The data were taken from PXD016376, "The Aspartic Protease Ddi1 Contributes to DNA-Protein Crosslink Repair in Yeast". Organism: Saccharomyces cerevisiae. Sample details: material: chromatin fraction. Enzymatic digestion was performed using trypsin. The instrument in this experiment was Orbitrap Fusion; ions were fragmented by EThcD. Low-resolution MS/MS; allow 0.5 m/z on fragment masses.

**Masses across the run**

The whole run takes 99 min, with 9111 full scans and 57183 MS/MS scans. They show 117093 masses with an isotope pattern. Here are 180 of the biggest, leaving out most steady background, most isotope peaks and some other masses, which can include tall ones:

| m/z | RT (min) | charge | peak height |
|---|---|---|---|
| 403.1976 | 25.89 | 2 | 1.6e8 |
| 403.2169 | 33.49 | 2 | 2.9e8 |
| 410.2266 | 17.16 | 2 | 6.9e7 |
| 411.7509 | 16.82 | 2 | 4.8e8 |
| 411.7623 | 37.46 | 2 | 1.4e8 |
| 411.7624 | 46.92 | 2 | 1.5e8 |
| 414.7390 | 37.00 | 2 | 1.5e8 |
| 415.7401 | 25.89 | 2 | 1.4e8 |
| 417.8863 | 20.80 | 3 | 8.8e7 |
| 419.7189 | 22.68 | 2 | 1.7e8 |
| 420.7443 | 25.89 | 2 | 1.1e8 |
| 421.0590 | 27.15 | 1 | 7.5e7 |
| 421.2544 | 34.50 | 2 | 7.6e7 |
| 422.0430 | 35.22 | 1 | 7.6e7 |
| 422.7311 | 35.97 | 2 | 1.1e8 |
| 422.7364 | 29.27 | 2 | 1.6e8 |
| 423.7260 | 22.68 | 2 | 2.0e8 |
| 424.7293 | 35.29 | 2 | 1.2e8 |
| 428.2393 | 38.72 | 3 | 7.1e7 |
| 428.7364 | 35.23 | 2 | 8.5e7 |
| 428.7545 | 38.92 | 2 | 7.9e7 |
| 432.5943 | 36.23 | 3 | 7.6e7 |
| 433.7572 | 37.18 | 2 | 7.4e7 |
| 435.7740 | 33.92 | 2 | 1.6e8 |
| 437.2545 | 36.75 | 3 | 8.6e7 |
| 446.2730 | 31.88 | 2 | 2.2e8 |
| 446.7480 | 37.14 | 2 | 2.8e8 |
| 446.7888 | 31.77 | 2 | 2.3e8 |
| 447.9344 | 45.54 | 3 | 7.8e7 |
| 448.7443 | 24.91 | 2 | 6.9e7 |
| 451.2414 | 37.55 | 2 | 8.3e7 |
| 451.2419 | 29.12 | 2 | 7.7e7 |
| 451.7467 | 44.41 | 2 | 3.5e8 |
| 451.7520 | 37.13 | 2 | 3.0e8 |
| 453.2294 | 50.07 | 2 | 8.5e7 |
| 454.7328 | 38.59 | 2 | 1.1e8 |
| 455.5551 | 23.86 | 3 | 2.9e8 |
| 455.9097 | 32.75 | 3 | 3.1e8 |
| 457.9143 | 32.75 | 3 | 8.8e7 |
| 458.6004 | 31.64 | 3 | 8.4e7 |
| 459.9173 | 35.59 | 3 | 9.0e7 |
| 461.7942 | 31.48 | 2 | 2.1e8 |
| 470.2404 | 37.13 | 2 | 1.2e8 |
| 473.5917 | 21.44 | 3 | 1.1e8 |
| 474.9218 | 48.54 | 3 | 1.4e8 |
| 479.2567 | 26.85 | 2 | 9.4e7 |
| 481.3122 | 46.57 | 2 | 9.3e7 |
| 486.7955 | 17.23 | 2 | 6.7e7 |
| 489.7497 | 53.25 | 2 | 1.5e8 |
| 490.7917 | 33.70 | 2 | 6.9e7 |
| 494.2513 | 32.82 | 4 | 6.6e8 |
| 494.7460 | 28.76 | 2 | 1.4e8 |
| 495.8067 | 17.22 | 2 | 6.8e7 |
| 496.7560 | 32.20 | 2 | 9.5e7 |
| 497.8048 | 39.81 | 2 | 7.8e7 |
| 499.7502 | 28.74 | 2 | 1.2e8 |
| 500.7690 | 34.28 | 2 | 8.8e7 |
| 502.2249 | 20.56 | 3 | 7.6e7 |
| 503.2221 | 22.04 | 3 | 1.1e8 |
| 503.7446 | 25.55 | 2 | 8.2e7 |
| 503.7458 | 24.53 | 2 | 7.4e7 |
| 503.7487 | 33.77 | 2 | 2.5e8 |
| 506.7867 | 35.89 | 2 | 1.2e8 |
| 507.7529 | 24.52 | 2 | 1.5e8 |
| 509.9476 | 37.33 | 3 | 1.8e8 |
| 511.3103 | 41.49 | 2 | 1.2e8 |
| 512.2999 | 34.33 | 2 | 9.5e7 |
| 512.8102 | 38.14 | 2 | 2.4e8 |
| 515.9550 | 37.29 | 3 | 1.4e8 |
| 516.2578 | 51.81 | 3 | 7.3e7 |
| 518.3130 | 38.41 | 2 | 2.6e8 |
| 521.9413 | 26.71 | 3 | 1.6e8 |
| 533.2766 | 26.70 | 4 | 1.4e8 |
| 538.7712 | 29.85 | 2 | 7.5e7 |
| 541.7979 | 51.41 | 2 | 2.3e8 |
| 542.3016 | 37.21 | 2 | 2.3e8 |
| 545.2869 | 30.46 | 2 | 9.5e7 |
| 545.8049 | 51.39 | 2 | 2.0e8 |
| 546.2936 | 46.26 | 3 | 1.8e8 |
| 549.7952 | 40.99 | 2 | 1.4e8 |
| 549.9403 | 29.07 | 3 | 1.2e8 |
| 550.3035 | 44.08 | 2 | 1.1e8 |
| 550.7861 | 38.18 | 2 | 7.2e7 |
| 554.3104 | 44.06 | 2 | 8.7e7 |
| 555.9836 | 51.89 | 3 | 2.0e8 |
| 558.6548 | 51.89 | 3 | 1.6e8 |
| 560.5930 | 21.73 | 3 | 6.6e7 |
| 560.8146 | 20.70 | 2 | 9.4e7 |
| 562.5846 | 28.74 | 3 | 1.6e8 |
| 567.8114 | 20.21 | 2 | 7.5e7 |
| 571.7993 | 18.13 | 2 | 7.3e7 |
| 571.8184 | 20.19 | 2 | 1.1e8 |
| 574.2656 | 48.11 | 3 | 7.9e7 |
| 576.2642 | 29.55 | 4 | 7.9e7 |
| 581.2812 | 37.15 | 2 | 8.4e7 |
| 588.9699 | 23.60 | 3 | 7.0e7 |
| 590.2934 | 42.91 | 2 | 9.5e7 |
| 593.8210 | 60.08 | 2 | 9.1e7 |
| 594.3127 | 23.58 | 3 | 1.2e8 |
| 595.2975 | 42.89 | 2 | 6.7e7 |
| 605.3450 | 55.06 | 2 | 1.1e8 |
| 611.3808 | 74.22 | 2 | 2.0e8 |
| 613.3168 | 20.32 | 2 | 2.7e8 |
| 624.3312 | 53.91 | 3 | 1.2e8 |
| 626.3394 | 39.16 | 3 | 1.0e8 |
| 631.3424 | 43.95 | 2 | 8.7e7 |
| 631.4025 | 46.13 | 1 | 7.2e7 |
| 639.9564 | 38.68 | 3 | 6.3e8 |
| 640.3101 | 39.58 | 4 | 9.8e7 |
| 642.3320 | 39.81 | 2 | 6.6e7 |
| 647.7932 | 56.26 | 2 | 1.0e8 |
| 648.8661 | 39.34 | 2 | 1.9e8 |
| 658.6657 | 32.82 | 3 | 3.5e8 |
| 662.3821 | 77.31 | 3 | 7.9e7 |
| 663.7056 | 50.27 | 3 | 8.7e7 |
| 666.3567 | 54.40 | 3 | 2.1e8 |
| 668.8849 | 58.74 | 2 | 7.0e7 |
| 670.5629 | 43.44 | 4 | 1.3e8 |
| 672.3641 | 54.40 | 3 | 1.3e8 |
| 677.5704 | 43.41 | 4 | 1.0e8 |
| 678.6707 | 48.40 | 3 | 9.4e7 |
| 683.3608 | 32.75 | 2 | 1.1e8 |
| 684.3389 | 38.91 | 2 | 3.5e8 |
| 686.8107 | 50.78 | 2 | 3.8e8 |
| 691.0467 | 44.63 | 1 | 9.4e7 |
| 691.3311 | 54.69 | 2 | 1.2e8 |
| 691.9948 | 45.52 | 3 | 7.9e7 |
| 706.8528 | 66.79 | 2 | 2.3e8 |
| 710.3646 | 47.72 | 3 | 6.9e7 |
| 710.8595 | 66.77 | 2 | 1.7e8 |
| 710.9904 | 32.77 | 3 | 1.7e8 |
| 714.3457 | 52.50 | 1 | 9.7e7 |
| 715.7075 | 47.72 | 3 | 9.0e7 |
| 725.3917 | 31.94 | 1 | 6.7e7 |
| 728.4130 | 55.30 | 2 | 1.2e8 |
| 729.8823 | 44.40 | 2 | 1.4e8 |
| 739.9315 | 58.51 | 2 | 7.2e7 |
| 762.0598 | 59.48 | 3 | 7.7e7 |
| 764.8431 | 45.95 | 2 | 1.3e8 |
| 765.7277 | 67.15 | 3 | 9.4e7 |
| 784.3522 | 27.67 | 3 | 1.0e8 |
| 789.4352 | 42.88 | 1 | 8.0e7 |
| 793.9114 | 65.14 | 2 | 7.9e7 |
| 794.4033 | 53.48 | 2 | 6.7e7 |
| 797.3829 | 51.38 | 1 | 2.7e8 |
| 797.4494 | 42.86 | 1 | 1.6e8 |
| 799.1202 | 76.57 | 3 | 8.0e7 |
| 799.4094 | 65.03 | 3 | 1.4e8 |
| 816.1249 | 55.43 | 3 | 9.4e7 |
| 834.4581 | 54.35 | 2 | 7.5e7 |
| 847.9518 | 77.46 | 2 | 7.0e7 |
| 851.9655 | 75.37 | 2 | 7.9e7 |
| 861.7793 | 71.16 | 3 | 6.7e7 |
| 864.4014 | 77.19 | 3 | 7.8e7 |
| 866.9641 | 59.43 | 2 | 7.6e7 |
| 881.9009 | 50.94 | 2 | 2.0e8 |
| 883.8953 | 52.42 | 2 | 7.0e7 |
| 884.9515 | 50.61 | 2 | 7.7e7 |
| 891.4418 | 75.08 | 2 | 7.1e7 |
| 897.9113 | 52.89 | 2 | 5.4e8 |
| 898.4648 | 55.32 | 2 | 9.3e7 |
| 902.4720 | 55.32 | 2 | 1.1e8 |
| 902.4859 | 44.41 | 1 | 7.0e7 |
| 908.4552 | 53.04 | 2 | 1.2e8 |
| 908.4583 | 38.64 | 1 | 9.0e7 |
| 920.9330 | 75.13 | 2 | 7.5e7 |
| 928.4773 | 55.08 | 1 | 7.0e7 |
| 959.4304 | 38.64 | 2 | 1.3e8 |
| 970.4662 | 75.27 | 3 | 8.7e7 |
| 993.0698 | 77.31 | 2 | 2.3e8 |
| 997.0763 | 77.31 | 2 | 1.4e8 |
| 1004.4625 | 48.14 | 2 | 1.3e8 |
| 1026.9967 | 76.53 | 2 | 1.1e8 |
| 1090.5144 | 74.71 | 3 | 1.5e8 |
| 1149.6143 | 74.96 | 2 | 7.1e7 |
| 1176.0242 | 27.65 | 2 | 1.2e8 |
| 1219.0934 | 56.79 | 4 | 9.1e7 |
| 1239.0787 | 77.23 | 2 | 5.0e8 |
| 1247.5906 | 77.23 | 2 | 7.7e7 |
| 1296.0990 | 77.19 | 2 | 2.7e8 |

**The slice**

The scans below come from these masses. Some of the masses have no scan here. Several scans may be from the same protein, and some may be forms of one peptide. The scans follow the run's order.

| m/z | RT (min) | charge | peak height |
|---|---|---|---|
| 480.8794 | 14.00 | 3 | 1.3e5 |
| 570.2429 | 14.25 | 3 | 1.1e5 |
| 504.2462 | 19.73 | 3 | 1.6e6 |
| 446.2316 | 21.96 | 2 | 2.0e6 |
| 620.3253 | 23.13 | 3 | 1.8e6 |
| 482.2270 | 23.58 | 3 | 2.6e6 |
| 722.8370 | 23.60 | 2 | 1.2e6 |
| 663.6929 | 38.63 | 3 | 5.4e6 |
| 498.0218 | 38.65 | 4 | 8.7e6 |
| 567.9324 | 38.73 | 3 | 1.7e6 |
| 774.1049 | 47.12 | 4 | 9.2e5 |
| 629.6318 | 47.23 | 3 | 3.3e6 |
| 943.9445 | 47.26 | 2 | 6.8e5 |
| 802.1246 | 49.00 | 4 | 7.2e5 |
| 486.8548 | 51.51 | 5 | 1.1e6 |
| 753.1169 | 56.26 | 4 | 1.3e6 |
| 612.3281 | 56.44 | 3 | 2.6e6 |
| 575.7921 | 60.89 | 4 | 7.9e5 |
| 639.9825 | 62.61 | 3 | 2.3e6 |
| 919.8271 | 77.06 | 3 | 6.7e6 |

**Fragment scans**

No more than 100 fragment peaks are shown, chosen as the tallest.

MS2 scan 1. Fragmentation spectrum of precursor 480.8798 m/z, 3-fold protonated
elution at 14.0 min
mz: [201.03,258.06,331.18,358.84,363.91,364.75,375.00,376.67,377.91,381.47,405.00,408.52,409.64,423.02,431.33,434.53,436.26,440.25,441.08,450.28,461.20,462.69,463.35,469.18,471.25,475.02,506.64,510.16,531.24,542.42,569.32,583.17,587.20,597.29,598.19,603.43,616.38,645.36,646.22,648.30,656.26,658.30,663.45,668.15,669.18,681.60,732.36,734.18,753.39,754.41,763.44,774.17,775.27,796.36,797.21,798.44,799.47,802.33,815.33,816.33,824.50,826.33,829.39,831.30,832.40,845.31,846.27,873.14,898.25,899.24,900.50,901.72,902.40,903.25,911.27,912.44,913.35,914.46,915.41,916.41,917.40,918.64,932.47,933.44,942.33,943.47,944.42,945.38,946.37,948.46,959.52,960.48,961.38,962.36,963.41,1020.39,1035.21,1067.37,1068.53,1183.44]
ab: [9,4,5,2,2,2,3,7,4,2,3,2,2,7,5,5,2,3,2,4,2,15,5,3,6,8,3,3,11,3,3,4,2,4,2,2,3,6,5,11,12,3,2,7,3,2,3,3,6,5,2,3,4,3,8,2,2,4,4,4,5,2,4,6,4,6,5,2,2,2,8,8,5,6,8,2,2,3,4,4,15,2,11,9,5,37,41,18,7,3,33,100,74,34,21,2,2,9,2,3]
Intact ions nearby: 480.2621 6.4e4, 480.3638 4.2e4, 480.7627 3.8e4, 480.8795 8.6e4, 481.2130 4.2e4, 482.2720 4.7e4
Labelled peaks: z4 531.24 | z7 845.31 | z8 932.47 | z11(2+) 648.30 | c7 797.21 | c8 911.27 | c9 1067.37 | y11(2+) or c11(2+) 656.26
Top hit: EEFSSAENRDEK [90%]
Protein: Mediator of RNA polymerase II transcription subunit 9 (CSE2, P33308)

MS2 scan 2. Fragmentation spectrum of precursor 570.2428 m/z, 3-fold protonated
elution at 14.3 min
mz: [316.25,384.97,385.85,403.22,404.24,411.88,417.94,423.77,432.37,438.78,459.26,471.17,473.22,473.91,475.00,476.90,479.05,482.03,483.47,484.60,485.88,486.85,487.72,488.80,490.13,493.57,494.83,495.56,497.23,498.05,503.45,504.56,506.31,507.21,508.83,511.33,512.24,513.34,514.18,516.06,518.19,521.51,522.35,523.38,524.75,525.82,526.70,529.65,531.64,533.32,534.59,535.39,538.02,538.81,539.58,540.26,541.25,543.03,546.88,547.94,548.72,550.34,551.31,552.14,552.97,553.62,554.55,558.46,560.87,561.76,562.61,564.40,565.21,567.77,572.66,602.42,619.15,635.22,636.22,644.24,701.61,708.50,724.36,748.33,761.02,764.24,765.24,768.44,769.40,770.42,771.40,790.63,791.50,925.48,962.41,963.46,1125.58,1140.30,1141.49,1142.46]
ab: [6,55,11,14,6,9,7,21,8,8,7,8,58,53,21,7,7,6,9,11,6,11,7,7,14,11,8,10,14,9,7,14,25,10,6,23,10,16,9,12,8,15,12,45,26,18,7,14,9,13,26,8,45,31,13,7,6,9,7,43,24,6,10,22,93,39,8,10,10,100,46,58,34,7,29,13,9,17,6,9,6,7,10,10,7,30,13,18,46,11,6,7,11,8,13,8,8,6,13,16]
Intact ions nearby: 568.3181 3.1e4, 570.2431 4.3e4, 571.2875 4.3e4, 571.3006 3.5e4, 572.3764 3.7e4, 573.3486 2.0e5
Labelled peaks: y4 506.31 | y5 635.22 | y6 764.24 | y9(2+) 533.32 | z4 490.13 | z5 619.15 | b6 644.24 | b9(2+) 473.22 | b10(2+) 538.02 | c3 316.25 | c4 403.22 | y7(2+) or c8(2+) 432.37 | c7 or z6 748.33 | c9 or z8 962.41 | precursor-H2O(3+) 564.40
Top hit: RAASEESDVEEDEDK [85%]
Protein: Ribosome biogenesis protein ERB1 (ERB1, Q04660)

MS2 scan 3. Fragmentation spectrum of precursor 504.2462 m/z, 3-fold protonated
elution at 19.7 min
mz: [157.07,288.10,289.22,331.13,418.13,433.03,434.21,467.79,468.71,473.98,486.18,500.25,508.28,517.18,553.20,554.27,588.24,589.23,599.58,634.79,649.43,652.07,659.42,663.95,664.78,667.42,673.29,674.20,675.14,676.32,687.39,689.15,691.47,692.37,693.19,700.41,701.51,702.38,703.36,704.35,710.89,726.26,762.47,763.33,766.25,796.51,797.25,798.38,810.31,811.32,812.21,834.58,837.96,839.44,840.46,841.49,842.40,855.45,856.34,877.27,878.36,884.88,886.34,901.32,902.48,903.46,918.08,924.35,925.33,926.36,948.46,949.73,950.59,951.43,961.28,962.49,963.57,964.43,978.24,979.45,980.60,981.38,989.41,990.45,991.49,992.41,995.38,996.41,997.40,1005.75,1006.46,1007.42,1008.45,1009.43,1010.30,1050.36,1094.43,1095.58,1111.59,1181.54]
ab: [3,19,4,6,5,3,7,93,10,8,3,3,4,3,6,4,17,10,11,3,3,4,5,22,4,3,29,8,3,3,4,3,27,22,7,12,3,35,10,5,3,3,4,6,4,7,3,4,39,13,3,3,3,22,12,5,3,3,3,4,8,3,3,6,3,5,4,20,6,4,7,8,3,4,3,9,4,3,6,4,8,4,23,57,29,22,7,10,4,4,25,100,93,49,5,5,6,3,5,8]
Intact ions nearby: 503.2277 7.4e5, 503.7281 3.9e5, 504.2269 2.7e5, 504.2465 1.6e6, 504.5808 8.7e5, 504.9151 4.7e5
Labelled peaks: y4 434.21 | y8 855.45 | y13(2+) 700.41 | z6 588.24 | z7 702.38 | z8 839.44 | z11(2+) 599.58 | z12(2+) 663.95 | c6 673.29 | c7 810.31 | c8 924.35 | c10 1094.43 | c11 1181.54 | c13(2+) 691.47
Top hit: [-17.0265]-QGESDRHNAVSLSK [99%]
Protein: Nucleolar GTP-binding protein 1 (NOG1, Q02892)

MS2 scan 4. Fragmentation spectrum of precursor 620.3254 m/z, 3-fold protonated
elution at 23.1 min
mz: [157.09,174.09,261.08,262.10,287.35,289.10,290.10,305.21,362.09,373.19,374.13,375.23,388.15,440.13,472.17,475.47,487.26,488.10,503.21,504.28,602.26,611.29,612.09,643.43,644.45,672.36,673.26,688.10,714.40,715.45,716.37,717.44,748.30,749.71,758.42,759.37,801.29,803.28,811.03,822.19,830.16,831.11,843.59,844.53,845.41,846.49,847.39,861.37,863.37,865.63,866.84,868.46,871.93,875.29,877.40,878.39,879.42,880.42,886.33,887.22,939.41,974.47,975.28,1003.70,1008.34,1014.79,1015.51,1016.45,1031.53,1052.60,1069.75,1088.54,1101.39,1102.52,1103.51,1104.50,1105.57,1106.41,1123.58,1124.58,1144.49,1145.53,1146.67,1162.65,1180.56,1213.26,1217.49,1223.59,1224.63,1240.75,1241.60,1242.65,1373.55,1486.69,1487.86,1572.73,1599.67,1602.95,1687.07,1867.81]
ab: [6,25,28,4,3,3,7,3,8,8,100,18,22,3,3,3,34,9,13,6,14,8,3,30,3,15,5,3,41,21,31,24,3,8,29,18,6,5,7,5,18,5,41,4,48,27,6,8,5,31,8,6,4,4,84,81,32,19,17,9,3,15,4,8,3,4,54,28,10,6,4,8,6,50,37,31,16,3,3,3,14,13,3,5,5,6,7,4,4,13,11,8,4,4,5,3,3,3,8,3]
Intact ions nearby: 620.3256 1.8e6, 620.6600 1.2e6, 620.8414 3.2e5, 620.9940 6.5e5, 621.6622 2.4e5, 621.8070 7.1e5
Labelled peaks: y3 305.21 | y9 1031.53 | z3 289.10 | z4 388.15 | z5 487.26 | z6 643.43 | z7 758.42 | z8 886.33 | z9 1015.51 | z10 1144.49 | z13 1486.69 | c1 174.09 | c2 261.08 | c3 374.13 | c4 503.21 | c5 602.26 | c6 716.37 | c7 845.41 | c8 974.47 | c9 1102.52 | c10 1217.49 | c14(2+) 830.16 | c15(2+) 865.63
Top hit: RSIEVNEEQDRVVSAK [99%]
Protein: Ribosome assembly protein RRB1 (RRB1, Q04225)

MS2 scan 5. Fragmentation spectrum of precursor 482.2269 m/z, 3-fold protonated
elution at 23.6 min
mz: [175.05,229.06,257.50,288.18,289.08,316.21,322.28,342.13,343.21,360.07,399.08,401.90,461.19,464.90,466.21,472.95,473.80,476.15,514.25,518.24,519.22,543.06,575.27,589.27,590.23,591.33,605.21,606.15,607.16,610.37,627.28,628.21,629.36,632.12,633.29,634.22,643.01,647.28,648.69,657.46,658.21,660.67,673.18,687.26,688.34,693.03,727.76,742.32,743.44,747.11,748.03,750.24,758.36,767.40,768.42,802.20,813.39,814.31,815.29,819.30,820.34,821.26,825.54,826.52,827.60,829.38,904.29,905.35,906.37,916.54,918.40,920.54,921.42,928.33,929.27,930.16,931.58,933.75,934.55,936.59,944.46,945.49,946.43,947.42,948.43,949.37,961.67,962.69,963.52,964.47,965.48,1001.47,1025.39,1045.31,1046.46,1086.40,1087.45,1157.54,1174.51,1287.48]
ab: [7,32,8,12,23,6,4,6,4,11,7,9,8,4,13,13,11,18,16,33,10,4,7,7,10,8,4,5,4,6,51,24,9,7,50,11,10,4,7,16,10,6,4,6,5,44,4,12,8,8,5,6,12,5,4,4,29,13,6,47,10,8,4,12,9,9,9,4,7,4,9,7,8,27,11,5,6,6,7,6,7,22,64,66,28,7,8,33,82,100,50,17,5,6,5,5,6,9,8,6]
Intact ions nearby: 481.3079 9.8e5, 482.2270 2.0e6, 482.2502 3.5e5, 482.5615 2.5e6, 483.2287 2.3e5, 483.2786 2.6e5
Labelled peaks: y1 175.05 | y2 288.18 | y4 514.25 | y6 758.36 | y7 829.38 | y8 944.46 | y8(2+) 472.95 | y9 1001.47 | z5 627.28 | z6 742.32 | z7 813.39 | z8 928.33 | z10 1086.40 | z11 1157.54 | z12(2+) 657.46 | b8(2+) 401.90 | b9(2+) 466.21 | c2 289.08 | c3 360.07 | c4 461.19 | c5 518.24 | c6 633.29 | c8 819.30 | c11 1174.51 | precursor-H2O(3+) 476.15
Top hit: DRATGDADEPELR [99%]
Protein: DNA-directed RNA polymerase II subunit RPB1 (RPO21, P04050)

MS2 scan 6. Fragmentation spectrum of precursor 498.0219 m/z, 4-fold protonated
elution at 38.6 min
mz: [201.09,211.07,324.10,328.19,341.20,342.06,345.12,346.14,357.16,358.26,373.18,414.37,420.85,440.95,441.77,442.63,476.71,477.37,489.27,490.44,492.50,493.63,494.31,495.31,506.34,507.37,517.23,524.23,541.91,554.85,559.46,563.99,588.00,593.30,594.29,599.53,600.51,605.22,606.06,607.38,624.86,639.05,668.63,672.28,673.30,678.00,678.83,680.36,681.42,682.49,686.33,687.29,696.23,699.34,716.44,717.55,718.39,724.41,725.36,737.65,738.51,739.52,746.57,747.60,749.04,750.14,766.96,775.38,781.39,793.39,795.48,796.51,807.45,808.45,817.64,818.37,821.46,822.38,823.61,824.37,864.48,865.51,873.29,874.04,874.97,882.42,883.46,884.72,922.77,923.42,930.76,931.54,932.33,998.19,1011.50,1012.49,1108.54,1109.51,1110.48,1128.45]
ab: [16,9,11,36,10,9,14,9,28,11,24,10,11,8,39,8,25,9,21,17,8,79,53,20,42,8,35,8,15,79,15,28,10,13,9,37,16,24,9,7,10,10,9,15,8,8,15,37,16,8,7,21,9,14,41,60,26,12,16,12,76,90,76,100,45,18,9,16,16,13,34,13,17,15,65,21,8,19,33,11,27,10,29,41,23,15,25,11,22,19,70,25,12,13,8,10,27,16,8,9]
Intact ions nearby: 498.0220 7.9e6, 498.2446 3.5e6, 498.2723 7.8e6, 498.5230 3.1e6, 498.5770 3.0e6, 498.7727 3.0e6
Labelled peaks: y3 373.18 | y11(2+) 607.38 | y13(2+) 724.41 | y14(3+) 517.23 | z3 357.16 | z4 494.31 | z5 593.30 | z6 680.36 | z7 781.39 | z8 882.42 | z9 1011.50 | z9(2+) 506.34 | z10(2+) 563.99 | z11(2+) 599.53 | z13(2+) 716.44 | z14(2+) 766.96 | z15(2+) 823.61 | b3 328.19 | c3 345.12 | c5 559.46 | c7 793.39 | c8 864.48 | c10 1108.54 | c10(2+) 554.85 | c13(2+) 699.34 | c14(2+) 749.04 | c15(2+) 817.64 | c16(2+) 874.04 | b2-H2O 211.07 | a2 201.09 | c17(2+) or y17(2+) 930.76 | precursor-H2O(4+) 493.63
Top hit: EVVLTHPADETTSVHILK [99%]
Protein: Glucose-6-phosphate 1-epimerase (YMR099C, Q03161)

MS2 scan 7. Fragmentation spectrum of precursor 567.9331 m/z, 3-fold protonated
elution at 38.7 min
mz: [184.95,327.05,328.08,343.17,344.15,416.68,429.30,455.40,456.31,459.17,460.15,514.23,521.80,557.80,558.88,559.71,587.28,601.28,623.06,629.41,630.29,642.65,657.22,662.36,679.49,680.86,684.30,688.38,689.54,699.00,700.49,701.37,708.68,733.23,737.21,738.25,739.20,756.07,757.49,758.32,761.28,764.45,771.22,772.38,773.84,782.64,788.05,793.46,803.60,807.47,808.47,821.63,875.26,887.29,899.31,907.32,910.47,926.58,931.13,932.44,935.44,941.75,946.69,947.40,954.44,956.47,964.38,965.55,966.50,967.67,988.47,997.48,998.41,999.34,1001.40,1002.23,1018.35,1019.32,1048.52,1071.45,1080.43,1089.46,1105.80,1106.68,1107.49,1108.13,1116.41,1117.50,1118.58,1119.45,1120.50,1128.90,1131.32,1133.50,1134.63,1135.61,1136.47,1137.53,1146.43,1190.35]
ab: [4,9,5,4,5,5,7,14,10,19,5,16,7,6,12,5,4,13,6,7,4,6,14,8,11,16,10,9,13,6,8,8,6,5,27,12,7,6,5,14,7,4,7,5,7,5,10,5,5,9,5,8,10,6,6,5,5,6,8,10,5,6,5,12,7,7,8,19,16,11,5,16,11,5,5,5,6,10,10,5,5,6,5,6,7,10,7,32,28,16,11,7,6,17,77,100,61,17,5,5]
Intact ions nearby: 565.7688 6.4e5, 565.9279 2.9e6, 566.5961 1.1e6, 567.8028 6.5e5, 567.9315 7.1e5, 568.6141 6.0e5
Labelled peaks: none made
Top hit: none found

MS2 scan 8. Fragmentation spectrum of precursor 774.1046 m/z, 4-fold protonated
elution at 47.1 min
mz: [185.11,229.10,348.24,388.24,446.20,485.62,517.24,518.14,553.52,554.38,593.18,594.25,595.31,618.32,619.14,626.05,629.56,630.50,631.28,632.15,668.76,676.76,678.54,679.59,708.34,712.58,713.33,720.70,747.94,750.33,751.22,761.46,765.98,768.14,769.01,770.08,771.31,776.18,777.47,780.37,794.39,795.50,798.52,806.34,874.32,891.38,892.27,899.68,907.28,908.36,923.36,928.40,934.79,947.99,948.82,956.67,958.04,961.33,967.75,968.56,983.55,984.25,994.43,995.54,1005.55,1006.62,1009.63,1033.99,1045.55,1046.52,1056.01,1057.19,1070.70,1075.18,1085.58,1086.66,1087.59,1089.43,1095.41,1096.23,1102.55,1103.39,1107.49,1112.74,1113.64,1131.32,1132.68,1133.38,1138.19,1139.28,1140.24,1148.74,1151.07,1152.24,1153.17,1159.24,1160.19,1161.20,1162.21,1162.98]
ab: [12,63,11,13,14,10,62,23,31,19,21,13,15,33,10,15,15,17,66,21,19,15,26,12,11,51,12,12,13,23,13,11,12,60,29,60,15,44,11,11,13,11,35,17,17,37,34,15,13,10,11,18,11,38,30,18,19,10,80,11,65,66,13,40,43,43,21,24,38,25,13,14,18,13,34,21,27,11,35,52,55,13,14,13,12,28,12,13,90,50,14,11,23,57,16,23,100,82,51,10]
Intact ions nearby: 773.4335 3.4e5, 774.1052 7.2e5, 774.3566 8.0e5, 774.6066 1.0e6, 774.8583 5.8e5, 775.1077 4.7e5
Labelled peaks: y14(2+) 806.34 | y18(2+) 1095.41 | z7 891.38 | z12(2+) 712.58 | z14(2+) 798.52 | z16(2+) 947.99 | z19(2+) 1151.07 | c3 388.24 | c4 517.24 | c5 631.28 | c6 794.39 | c8 1085.58 | c17(2+) 1045.55 | c18(2+) 1102.55 | c19(2+) 1160.19 | z17(2+) or z8 1005.55
Top hit: EKIENYQYDLWGDSTETNDHVMHLR [99%]
Protein: Ribosome biogenesis protein ERB1 (ERB1, Q04660)

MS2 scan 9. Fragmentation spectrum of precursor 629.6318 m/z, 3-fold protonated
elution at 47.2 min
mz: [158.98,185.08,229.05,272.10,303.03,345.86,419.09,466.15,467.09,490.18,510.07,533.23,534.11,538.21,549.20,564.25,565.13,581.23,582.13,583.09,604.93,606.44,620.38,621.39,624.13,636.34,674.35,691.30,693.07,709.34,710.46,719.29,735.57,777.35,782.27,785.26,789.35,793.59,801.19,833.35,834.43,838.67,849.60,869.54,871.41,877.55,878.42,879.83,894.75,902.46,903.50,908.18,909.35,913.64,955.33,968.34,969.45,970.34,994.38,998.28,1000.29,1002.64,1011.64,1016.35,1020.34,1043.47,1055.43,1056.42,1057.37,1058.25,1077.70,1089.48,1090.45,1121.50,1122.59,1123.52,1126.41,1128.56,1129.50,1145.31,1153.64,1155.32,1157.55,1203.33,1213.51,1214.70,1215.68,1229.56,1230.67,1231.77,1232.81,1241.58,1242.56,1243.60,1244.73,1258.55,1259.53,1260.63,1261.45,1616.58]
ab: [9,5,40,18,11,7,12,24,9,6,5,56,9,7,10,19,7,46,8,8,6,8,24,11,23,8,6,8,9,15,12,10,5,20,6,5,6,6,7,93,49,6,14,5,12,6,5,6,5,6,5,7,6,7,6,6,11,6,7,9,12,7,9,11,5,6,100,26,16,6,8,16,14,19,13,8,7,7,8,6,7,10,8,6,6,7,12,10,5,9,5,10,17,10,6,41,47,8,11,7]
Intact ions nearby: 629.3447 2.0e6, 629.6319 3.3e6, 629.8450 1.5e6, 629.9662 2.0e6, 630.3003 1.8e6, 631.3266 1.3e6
Labelled peaks: y4 549.20 | y5 636.34 | y7 849.60 | z1 158.98 | z2 272.10 | z3 419.09 | z4 533.23 | z5 620.38 | z6 719.29 | z7 833.35 | z14(2+) 871.41 | b4 564.25 | c2 303.03 | c3 466.15 | c4 581.23 | c5 709.34 | c7 968.34 | c8 1055.43
Top hit: ERYDQC[+57.0215]VSNVSNFLR [99%]
Protein: Eukaryotic peptide chain release factor GTP-binding subunit (SUP35, P05453)

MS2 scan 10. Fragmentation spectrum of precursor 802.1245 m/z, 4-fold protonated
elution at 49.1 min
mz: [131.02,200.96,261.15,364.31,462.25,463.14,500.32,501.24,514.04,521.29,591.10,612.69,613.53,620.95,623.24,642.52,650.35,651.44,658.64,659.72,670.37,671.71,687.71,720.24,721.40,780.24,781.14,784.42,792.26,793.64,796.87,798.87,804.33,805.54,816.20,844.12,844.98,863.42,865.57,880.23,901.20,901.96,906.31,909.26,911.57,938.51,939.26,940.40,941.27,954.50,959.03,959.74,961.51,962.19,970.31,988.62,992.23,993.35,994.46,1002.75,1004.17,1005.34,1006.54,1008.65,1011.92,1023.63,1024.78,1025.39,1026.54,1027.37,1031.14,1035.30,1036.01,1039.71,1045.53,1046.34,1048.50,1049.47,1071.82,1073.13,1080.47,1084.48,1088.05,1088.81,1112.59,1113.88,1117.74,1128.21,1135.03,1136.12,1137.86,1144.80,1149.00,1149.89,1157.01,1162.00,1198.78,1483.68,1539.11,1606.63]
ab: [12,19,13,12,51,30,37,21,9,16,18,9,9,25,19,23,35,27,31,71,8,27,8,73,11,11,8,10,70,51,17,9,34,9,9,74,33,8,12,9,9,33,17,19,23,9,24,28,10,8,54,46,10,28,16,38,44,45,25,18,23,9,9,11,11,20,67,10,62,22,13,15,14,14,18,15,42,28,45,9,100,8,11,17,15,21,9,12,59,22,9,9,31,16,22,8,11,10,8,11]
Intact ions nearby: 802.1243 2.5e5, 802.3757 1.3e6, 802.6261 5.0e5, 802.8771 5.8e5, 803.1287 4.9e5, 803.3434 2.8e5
Labelled peaks: y2 261.15 | y8 1084.48 | y17(2+) 1088.05 | z4 521.29 | z5 650.35 | z7 939.26 | z13(2+) 844.12 | z15(2+) 959.03 | z16(2+) 1023.63 | b10 1144.80 | c8 911.57 | c9 1048.50 | c17(2+) 992.23 | c19(2+) 1135.03 | c1 or z1 131.02
Top hit: LLYVNPPPHLEDDTPYTREEC[+57.0215]EEFNK [99%]
Protein: Large subunit GTPase 1 (LSG1, P53145)

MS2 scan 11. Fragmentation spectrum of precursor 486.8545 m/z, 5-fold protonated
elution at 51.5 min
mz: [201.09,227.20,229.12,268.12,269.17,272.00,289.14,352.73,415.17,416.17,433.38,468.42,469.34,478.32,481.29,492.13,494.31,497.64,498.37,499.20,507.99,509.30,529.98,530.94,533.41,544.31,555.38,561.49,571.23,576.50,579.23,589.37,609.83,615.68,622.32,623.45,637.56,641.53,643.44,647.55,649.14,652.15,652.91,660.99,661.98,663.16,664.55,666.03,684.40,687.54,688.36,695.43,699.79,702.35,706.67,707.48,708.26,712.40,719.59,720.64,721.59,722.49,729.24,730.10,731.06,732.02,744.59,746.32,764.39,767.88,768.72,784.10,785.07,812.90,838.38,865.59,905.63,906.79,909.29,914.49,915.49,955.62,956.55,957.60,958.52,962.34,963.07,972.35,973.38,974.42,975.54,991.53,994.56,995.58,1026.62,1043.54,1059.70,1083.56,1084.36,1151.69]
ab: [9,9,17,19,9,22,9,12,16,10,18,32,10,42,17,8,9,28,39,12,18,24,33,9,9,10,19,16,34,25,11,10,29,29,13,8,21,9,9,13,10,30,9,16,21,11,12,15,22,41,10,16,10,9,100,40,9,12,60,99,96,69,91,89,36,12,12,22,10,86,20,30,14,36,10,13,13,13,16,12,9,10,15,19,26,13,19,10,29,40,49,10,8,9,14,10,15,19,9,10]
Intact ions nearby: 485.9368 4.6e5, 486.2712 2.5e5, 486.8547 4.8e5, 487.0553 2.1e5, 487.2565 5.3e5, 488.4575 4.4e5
Labelled peaks: y4 494.31 | y11(2+) 695.43 | z4 478.32 | z6 702.35 | z7 865.59 | z8 994.56 | z11(2+) 687.54 | z15(2+) 905.63 | z16(2+) 962.34 | c2 268.12 | c5 509.30 | c6 622.32 | c10(2+) 529.98 | c13(2+) 719.59 | c16(2+) 909.29
Top hit: IHIAGLVISHYTDEYSHYLAK [98%]
Protein: Multifunctional protein URA2 (URA2, P07259)

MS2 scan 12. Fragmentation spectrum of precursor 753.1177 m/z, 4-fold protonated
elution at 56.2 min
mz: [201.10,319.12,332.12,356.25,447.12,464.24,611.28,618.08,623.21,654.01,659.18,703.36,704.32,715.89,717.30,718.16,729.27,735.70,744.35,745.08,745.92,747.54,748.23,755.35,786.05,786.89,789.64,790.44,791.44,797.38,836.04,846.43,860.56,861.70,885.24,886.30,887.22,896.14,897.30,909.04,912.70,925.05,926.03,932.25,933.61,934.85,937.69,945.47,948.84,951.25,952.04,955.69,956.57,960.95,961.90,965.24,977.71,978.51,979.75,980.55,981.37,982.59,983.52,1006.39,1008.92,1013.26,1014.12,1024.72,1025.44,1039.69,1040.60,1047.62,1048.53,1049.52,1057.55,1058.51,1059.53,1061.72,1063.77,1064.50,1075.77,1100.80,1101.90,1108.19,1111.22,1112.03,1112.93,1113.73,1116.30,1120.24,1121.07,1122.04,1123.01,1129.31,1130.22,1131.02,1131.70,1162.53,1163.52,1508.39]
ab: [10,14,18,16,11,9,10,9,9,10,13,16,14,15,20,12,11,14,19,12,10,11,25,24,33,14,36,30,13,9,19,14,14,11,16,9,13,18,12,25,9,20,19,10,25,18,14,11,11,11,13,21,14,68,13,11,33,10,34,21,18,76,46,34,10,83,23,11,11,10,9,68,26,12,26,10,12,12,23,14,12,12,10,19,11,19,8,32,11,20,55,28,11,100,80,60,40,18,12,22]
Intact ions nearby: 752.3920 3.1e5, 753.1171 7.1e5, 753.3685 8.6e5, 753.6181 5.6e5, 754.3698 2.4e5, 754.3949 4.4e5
Labelled peaks: y13(2+) 797.38 | z5 623.21 | z7 885.24 | z9 1057.55 | z13(2+) 789.64 | z16(2+) 925.05 | z17(2+) 982.59 | z19(2+) 1075.77 | z20(2+) 1111.22 | c3 356.25 | c6 703.36 | c10 1047.62 | c15(2+) 786.05 | c17(2+) 909.04 | c18(2+) 977.71 | c19(2+) 1013.26 | c20(2+) 1063.77 | c11 or y21(2+) 1162.53
Top hit: KLPLFSSAADDGTIHVFHATVYDDMMK [99%]
Protein: Ribosome biogenesis protein ERB1 (ERB1, Q04660)

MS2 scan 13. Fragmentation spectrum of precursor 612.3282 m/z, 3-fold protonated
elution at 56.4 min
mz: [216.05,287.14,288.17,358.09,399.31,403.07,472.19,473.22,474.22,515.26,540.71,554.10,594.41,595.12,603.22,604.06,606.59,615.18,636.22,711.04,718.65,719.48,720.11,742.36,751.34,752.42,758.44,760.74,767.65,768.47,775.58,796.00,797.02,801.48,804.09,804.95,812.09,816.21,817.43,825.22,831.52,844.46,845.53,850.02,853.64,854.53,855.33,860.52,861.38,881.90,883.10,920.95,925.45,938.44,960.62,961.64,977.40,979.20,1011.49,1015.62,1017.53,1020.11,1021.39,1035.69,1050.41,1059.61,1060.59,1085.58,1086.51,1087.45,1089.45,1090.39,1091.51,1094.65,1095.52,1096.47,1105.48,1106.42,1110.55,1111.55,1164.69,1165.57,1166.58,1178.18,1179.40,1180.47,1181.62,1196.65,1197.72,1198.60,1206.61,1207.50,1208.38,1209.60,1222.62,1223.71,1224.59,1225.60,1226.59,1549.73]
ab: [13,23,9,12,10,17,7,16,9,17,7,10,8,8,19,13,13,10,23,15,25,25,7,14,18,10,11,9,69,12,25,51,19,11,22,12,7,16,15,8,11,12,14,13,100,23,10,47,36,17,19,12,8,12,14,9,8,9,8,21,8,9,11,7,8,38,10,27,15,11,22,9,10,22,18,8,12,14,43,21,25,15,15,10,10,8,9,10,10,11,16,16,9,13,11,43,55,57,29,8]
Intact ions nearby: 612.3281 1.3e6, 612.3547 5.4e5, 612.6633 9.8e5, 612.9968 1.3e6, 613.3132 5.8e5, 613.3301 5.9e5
Labelled peaks: y6 758.44 | y13(2+) 775.58 | y14(2+) 804.09 | z2 287.14 | z4 515.26 | z6 742.36 | z8 938.44 | z9 1085.58 | z12(2+) 711.04 | z13(2+) 767.65 | z14(2+) 796.00 | z15(2+) 860.52 | b4 399.31 | c5 473.22 | c6 636.22 | c7 751.34 | c10 1094.65 | c11 1222.62 | c15(2+) 853.64 | c14 or y13 1549.73
Top hit: VEGIGYDFVPQVLDRK [99%]
Protein: Cystathionine beta-synthase (CYS4, P32582)

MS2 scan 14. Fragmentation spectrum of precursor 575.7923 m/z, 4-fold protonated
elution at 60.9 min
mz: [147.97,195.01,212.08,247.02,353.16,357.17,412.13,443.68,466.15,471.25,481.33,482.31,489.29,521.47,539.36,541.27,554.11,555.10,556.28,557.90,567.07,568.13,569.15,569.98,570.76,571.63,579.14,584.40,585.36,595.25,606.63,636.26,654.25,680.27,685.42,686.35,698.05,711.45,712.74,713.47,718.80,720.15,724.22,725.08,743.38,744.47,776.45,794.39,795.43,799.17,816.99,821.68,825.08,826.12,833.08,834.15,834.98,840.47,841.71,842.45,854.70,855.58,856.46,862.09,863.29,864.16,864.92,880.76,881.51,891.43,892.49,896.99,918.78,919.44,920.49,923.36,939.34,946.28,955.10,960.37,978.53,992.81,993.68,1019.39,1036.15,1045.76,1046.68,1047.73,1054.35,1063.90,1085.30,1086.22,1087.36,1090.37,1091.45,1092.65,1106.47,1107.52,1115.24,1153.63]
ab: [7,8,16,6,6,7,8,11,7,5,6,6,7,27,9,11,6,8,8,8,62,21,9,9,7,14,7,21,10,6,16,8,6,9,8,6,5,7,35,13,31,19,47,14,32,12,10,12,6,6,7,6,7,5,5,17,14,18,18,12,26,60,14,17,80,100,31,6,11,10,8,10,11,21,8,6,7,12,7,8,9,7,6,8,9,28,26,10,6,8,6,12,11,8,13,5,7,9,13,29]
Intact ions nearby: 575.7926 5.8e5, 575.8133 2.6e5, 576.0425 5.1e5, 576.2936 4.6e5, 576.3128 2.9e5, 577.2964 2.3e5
Labelled peaks: y1 147.97 | y4 481.33 | y5 595.25 | y9 1106.47 | z9 1090.37 | z18(2+) 1045.76 | z19(3+) 743.38 | b2 195.01 | c2 212.08 | c4 412.13 | c5 541.27 | c11(2+) 606.63 | c13(2+) 712.74 | c15(2+) 862.09 | c18(2+) 1036.15 | c19(3+) 724.22
Top hit: GHSIELIHHLGDPLWNFSVE [98%]
Protein: Translation machinery-associated protein 20 (TMA20, P89886)

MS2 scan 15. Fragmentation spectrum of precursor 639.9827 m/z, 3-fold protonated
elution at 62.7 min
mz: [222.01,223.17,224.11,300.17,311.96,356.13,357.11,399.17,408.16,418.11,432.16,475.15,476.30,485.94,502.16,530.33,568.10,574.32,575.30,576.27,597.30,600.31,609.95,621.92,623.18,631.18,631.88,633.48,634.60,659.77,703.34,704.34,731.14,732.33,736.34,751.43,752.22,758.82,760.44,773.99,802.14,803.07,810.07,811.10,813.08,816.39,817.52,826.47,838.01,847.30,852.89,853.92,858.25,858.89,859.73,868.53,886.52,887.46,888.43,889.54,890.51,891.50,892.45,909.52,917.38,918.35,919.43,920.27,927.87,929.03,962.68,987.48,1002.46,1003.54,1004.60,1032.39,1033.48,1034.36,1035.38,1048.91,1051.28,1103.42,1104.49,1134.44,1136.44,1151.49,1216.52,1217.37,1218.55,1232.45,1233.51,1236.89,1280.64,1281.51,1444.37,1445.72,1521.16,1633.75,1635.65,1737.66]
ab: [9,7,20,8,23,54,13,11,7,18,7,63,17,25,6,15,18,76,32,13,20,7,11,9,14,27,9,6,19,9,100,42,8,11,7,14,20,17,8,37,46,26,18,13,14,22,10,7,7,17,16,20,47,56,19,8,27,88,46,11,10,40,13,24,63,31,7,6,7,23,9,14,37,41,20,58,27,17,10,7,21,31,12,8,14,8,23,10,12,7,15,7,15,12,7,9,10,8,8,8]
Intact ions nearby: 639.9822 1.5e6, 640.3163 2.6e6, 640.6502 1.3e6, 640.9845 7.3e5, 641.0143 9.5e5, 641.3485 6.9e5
Labelled peaks: none made
Top hit: unidentified

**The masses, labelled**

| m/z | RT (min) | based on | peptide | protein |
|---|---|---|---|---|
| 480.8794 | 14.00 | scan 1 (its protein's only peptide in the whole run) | EEFSSAENRDEK | CSE2 (rests on one peptide) |
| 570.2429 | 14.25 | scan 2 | RAASEESDVEEDEDK | ERB1 |
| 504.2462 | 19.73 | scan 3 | [-17.0265]-QGESDRHNAVSLSK | NOG1 |
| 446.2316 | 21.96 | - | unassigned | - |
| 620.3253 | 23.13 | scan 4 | RSIEVNEEQDRVVSAK | RRB1 |
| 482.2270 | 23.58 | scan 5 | DRATGDADEPELR | RPO21 |
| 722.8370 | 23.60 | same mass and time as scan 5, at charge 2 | DRATGDADEPELR | RPO21 |
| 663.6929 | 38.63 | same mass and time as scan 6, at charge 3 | EVVLTHPADETTSVHILK | YMR099C |
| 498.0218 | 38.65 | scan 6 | EVVLTHPADETTSVHILK | YMR099C |
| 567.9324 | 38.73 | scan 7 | unassigned | - |
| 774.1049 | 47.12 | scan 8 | EKIENYQYDLWGDSTETNDHVMHLR | ERB1 |
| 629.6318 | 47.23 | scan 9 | ERYDQC[+57.0215]VSNVSNFLR | SUP35 |
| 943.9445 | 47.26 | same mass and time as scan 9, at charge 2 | ERYDQC[+57.0215]VSNVSNFLR | SUP35 |
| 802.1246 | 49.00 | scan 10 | LLYVNPPPHLEDDTPYTREEC[+57.0215]EEFNK | LSG1 |
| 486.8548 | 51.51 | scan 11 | IHIAGLVISHYTDEYSHYLAK | URA2 |
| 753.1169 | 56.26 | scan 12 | KLPLFSSAADDGTIHVFHATVYDDMMK | ERB1 |
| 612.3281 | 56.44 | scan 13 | VEGIGYDFVPQVLDRK | CYS4 |
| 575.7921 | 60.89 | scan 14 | GHSIELIHHLGDPLWNFSVE | TMA20 |
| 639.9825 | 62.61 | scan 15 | unassigned | - |
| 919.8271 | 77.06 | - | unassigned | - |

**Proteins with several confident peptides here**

- Scans 2, 8 and 12: 3 peptides of Ribosome biogenesis protein ERB1 (ERB1, Q04660). These scans cover residues 17-31, 301-325 and 734-760 of its 807 residues.